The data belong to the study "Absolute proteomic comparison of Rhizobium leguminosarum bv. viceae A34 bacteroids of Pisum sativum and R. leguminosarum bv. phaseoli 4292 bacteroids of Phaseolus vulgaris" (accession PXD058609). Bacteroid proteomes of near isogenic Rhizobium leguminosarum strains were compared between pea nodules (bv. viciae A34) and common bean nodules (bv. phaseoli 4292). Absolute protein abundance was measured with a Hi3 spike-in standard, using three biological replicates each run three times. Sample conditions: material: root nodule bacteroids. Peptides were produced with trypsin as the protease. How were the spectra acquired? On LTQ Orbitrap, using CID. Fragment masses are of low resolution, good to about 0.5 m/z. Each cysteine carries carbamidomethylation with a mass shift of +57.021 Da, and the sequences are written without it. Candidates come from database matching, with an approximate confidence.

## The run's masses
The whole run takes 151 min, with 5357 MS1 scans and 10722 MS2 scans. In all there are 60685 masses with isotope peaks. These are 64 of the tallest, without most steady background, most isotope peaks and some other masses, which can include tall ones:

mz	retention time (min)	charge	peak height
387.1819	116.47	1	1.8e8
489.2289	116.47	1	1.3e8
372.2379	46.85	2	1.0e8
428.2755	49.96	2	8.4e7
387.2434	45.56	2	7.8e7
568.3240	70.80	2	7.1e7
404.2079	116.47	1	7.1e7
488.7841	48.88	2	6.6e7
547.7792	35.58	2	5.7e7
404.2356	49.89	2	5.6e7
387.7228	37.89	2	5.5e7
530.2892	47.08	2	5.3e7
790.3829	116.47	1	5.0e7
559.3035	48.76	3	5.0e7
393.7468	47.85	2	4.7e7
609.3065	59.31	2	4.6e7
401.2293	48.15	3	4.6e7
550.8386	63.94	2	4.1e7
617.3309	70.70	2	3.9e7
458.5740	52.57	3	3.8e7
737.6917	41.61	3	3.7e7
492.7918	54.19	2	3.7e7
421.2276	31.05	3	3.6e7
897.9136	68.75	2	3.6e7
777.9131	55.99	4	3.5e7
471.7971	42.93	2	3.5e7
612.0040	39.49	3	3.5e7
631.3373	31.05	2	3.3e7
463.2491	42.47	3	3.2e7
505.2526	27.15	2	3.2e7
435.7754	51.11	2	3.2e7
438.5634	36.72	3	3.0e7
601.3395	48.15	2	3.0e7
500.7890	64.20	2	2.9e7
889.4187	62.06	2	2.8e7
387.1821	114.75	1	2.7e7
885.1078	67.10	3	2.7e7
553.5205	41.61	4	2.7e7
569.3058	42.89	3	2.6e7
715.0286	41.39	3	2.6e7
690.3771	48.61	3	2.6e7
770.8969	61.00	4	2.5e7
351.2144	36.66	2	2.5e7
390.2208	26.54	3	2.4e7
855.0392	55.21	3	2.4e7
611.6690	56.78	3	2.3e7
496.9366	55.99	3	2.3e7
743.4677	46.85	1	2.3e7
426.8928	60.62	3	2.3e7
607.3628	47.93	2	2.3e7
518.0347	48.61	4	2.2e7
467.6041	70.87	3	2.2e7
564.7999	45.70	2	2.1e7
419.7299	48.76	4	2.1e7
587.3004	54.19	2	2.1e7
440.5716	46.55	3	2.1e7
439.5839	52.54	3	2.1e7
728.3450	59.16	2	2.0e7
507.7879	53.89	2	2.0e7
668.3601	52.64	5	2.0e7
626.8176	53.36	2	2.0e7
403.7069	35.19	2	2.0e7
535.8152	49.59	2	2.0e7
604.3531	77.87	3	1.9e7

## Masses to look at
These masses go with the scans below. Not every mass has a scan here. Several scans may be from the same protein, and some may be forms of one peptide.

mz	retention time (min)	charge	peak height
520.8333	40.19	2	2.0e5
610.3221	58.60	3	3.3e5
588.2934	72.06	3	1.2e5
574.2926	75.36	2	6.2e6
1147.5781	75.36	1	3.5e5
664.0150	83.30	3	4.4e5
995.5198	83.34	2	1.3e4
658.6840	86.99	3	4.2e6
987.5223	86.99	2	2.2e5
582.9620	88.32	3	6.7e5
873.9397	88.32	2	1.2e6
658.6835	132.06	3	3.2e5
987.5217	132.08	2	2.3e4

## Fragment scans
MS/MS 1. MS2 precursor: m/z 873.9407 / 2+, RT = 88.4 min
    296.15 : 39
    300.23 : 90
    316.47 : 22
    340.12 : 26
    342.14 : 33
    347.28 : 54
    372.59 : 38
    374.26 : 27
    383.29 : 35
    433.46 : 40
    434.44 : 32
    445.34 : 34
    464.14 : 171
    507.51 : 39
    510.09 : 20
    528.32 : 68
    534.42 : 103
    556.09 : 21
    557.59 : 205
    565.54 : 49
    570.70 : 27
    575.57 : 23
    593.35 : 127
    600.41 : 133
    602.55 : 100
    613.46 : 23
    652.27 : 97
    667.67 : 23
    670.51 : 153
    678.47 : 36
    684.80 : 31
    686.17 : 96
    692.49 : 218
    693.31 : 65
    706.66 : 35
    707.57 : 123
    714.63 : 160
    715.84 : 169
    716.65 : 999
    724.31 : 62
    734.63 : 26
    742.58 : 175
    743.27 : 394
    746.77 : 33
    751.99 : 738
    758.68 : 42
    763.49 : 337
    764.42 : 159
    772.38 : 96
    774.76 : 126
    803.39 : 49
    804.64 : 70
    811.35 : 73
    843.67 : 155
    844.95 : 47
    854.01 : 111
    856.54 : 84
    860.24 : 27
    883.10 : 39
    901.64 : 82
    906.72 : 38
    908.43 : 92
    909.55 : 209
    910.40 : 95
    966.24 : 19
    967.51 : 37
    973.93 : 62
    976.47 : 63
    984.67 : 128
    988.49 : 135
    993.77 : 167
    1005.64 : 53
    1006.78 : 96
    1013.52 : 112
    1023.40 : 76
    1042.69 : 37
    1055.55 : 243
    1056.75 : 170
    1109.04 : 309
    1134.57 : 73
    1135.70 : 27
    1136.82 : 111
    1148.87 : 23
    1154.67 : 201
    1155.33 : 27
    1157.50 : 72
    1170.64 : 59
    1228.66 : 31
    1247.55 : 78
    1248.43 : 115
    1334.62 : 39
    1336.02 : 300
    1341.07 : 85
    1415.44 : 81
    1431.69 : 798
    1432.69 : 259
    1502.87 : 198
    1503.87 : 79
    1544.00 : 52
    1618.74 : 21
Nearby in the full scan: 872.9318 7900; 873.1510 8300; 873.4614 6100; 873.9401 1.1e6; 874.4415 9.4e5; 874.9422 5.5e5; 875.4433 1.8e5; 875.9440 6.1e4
Assignment: MIAPSLEEIAVEMEGK
Probability correct: 0.99
Fragment matches: 464.14 y4, 593.35 y5, 613.46 b6, 692.49 y6, 693.31 y6 iso1, 707.57 y13-H2O 2+, 716.65 y13 2+, 724.31 b7-H2O, 742.58 b7, 743.27 y14-H2O 2+, 751.99 y14 2+, 763.49 y7, 764.42 y7 iso1, 984.67 b9, 988.49 y9-NH3, 1005.64 y9, 1055.55 b10, 1134.57 y10, 1135.70 y10 iso1, 1136.82 b11-H2O, 1154.67 b11, 1334.62 y12, 1431.69 y13, 1432.69 y13 iso1, 1502.87 y14, 1503.87 y14 iso1, 1544.00 b14

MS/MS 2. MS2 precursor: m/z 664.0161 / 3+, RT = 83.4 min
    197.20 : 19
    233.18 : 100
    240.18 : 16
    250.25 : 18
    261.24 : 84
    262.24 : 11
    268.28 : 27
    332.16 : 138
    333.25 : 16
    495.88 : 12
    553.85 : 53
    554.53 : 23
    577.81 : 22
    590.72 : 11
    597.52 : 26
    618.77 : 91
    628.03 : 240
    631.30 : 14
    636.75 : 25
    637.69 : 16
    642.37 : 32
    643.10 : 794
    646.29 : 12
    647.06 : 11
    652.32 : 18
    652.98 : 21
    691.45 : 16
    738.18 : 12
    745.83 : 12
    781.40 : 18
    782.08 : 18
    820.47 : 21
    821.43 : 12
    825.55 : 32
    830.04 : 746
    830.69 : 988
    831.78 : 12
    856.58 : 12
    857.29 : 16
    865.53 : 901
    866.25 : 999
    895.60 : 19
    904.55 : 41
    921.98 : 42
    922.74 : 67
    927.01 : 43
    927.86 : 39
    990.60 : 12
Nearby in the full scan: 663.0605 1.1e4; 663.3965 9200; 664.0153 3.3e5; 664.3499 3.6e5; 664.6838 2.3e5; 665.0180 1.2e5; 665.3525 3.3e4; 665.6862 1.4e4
Assignment: M[Oxidation]IAPSLEEIAVEMEGKVK
Probability correct: 0.99
Fragment matches: 233.18 a2, 261.24 b2, 332.16 b3, 553.85 y15 3+, 820.47 y7, 821.43 y7 iso1, 830.04 y15 2+, 865.53 y16 2+, 921.98 y17 2+

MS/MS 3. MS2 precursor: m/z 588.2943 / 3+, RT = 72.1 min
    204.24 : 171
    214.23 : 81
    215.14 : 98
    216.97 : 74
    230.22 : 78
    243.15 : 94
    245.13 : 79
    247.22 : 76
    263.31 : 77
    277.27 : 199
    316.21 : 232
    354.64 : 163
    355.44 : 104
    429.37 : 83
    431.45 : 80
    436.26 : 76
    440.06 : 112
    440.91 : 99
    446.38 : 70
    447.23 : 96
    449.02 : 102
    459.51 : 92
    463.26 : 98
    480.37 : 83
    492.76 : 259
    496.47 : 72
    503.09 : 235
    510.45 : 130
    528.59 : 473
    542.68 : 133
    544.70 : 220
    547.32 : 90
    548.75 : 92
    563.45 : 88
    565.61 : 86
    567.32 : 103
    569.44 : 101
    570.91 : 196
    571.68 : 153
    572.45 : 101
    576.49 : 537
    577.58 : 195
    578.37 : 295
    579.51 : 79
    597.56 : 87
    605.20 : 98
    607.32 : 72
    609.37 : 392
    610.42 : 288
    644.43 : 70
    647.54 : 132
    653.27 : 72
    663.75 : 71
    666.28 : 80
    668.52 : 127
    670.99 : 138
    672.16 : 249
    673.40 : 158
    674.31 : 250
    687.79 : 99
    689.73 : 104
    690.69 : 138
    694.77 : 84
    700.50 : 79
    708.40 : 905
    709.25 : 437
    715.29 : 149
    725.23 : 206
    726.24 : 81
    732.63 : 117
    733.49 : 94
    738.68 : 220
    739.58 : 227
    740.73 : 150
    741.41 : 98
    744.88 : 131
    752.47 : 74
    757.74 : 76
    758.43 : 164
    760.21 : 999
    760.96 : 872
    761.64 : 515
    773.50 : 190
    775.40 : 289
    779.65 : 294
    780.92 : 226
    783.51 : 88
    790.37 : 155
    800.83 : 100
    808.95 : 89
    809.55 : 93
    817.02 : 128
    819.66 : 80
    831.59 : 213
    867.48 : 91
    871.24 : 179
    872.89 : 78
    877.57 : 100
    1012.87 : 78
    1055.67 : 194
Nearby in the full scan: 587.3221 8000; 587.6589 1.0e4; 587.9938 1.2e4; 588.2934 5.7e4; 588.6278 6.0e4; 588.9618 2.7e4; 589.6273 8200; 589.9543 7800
Compared with scan 1, this peptide measures about 15.99 Da heavier. Shared peaks include that scan's b10. Moved by the same mass, divided by the ion's charge: that scan's y4 to 480.37, y5 to 609.37, y6 to 708.40, y14 2+ to 760.21.
Assignment: MIAPSLEEIAVEM[Oxidation]EGK
Probability correct: 0.99
Fragment matches: 204.24 y2, 245.13 b2, 316.21 b3, 436.26 b8 2+, 480.37 y4, 528.59 b10 2+, 609.37 y5, 708.40 y6, 709.25 y6 iso1, 760.21 y14 2+, 808.95 b15 2+, 1055.67 b10

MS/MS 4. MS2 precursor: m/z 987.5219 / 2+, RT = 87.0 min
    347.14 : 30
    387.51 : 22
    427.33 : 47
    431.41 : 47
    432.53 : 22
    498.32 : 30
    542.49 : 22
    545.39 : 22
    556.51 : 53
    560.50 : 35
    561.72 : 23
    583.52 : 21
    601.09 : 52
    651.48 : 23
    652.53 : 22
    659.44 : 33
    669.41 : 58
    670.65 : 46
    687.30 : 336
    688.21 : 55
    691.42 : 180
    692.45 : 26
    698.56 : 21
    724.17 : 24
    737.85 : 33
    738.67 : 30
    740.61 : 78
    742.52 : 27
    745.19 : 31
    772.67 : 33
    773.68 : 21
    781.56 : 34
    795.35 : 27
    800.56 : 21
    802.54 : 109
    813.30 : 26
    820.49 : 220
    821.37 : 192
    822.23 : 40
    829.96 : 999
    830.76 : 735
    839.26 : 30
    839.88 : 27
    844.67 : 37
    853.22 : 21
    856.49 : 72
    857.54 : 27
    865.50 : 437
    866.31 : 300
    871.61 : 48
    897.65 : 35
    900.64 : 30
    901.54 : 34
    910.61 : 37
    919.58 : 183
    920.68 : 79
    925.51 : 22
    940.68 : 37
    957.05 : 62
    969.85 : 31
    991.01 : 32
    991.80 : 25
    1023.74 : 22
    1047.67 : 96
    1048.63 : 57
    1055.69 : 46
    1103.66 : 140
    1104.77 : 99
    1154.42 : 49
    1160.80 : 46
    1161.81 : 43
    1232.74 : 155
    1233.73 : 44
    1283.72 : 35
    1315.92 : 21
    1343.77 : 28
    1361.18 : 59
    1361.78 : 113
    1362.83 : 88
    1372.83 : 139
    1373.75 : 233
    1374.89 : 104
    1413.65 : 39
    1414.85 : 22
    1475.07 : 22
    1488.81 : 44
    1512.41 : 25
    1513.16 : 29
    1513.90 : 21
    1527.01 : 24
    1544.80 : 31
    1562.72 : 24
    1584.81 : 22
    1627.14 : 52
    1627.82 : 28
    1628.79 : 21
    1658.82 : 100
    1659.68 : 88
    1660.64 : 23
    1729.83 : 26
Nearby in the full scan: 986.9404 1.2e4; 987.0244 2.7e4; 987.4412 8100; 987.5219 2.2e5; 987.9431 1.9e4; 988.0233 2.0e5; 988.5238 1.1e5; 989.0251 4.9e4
Compared with scan 2, this peptide measures about 16.00 Da lighter. The peaks in common include that scan's y7, y15 2+ and y16 2+.
Assignment: MIAPSLEEIAVEMEGKVK
Probability correct: 0.99
Fragment matches: 431.41 y4, 542.49 y5-H2O, 560.50 y5, 691.42 y6, 692.45 y6 iso1, 742.52 b7, 802.54 y7-H2O, 820.49 y7, 829.96 y15 2+, 865.50 y16 2+, 871.61 b8, 901.54 y8-H2O, 919.58 y8, 920.68 y8 iso1, 1055.69 b10, 1103.66 y10, 1104.77 y10 iso1, 1232.74 y11, 1233.73 y11 iso1, 1283.72 b12, 1343.77 y12-H2O, 1361.78 y12, 1362.83 y12 iso1, 1544.80 y14-NH3, 1658.82 y15, 1659.68 y15 iso1

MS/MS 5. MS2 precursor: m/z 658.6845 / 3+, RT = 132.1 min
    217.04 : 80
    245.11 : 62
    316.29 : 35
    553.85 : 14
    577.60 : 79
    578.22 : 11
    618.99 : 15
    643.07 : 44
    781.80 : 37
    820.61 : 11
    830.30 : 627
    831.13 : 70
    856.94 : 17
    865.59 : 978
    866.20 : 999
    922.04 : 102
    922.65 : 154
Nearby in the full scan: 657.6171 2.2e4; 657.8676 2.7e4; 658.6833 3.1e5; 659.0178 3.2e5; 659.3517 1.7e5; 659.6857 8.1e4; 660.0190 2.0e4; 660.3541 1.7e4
The same neutral mass as scan 4, in a different charge state, but 45 min later. The peaks in common include scan 4's y7, y15 2+ and y16 2+.
Assignment: MIAPSLEEIAVEMEGKVK
Probability correct: 0.90
Fragment matches: 245.11 b2, 316.29 b3, 577.60 y16 3+, 781.80 y14 2+, 820.61 y7, 830.30 y15 2+, 865.59 y16 2+, 922.04 y17 2+

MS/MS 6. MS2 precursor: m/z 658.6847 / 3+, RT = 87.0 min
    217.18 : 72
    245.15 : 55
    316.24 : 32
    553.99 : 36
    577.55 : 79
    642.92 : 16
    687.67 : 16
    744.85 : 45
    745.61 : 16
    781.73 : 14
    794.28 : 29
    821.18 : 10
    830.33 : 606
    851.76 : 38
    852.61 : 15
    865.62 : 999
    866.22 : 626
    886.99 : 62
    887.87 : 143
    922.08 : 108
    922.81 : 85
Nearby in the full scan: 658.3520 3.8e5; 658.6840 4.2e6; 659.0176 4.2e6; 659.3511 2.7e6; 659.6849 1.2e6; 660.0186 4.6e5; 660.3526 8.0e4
The same precursor as scan 5, but 45 min earlier. The peaks in common include scan 5's b2, b3, y15 2+, y16 2+, y16 3+ and y17 2+.
Assignment: MIAPSLEEIAVEMEGKVK
Probability correct: 0.60
Fragment matches: 217.18 a2, 245.15 b2, 316.24 b3, 553.99 y15 3+, 577.55 y16 3+, 830.33 y15 2+, 865.62 y16 2+, 922.08 y17 2+

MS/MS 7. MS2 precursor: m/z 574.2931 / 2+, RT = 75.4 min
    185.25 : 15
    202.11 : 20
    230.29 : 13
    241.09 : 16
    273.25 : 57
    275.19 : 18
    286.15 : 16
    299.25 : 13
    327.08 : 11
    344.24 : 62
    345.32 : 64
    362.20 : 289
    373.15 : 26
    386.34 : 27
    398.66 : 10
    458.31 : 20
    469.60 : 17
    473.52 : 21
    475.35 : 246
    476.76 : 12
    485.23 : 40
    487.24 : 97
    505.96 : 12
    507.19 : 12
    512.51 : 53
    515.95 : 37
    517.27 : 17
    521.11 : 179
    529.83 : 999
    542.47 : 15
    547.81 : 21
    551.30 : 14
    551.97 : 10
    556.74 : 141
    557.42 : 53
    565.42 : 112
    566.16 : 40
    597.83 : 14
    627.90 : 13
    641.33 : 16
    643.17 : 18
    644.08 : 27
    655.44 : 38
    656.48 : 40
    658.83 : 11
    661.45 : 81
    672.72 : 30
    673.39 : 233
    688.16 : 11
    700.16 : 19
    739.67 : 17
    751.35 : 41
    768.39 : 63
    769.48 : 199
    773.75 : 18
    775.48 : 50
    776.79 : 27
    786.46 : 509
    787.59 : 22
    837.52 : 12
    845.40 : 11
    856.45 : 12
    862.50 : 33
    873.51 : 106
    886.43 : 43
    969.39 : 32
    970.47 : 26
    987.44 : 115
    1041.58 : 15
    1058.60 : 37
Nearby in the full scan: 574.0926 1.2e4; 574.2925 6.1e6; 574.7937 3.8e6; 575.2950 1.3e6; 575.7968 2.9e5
Assignment: TALSNWISNAA
Probability correct: 0.99
Fragment matches: 344.24 y4-H2O, 362.20 y4, 373.15 b4, 458.31 y5-NH3, 475.35 y5, 487.24 b5, 565.42 precursor-H2O 2+, 655.44 b6-H2O, 656.48 b6-NH3, 661.45 y6, 673.39 b6, 768.39 b7-H2O, 769.48 b7-NH3, 775.48 y7, 786.46 b7, 787.59 b7 iso1, 862.50 y8, 873.51 b8, 987.44 b9, 1058.60 b10

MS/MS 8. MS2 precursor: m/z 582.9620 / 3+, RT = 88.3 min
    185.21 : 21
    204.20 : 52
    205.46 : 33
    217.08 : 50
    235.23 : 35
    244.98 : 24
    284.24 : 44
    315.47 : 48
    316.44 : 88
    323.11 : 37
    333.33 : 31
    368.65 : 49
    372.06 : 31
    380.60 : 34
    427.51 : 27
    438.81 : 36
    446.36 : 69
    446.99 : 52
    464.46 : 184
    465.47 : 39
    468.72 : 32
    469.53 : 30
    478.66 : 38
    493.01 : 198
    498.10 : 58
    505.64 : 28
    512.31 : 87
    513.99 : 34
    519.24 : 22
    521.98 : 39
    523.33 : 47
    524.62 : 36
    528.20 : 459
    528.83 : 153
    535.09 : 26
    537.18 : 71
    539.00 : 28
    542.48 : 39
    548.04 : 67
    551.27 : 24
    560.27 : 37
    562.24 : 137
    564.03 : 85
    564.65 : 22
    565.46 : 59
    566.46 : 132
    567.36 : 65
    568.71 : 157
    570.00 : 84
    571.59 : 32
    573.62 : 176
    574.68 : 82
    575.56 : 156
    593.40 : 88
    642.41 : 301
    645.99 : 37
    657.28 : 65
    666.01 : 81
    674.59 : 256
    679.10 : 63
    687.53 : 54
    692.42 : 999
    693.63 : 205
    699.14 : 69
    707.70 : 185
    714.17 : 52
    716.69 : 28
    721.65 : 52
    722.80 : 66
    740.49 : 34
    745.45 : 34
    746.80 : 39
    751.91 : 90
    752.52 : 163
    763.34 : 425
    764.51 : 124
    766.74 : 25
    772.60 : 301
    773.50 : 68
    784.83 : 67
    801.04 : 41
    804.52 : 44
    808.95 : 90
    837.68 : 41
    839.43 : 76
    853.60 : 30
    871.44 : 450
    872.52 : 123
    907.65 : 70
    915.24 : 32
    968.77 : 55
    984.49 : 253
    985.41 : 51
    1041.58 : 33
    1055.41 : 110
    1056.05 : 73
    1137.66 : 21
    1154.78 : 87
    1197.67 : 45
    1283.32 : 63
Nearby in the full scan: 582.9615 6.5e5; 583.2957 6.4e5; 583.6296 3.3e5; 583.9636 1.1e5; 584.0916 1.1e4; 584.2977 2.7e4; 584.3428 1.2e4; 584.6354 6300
The same neutral mass as scan 1, at another charge and at about the same time. The peaks in common include that scan's b9, b10, b11, y4, y5, y6, y7 and y14 2+.
Assignment: MIAPSLEEIAVEMEGK
Probability correct: 0.99
Fragment matches: 204.20 y2, 333.33 y3, 438.81 y8 2+, 464.46 y4, 465.47 y4 iso1, 493.01 b9 2+, 528.20 b10 2+, 593.40 y5, 642.41 b12 2+, 692.42 y6, 751.91 y14 2+, 763.34 y7, 764.51 y7 iso1, 772.60 b14 2+, 871.44 b8, 872.52 b8 iso1, 984.49 b9, 985.41 b9 iso1, 1055.41 b10, 1154.78 b11

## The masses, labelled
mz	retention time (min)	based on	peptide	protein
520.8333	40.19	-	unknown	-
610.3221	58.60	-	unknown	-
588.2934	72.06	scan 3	MIAPSLEEIAVEM[Oxidation]EGK	trxA
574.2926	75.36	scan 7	TALSNWISNAA	trxA
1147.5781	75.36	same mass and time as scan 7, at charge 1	TALSNWISNAA	trxA
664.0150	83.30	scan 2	M[Oxidation]IAPSLEEIAVEMEGKVK	trxA
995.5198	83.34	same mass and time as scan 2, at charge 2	M[Oxidation]IAPSLEEIAVEMEGKVK	trxA
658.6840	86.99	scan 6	MIAPSLEEIAVEMEGKVK (uncertain)	trxA, if the peptide is right
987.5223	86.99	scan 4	MIAPSLEEIAVEMEGKVK	trxA
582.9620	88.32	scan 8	MIAPSLEEIAVEMEGK	trxA
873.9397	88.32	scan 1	MIAPSLEEIAVEMEGK	trxA
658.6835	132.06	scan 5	MIAPSLEEIAVEMEGKVK	trxA
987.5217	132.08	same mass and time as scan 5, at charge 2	MIAPSLEEIAVEMEGKVK	trxA

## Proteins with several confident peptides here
- Scans 1, 2, 3, 4, 5, 7 and 8: 3 peptides of Thioredoxin (trxA, A0A2L1D5I0). These scans cover residues 36-53 and 96-106 of its 106 residues. Scan 6 may belong here too.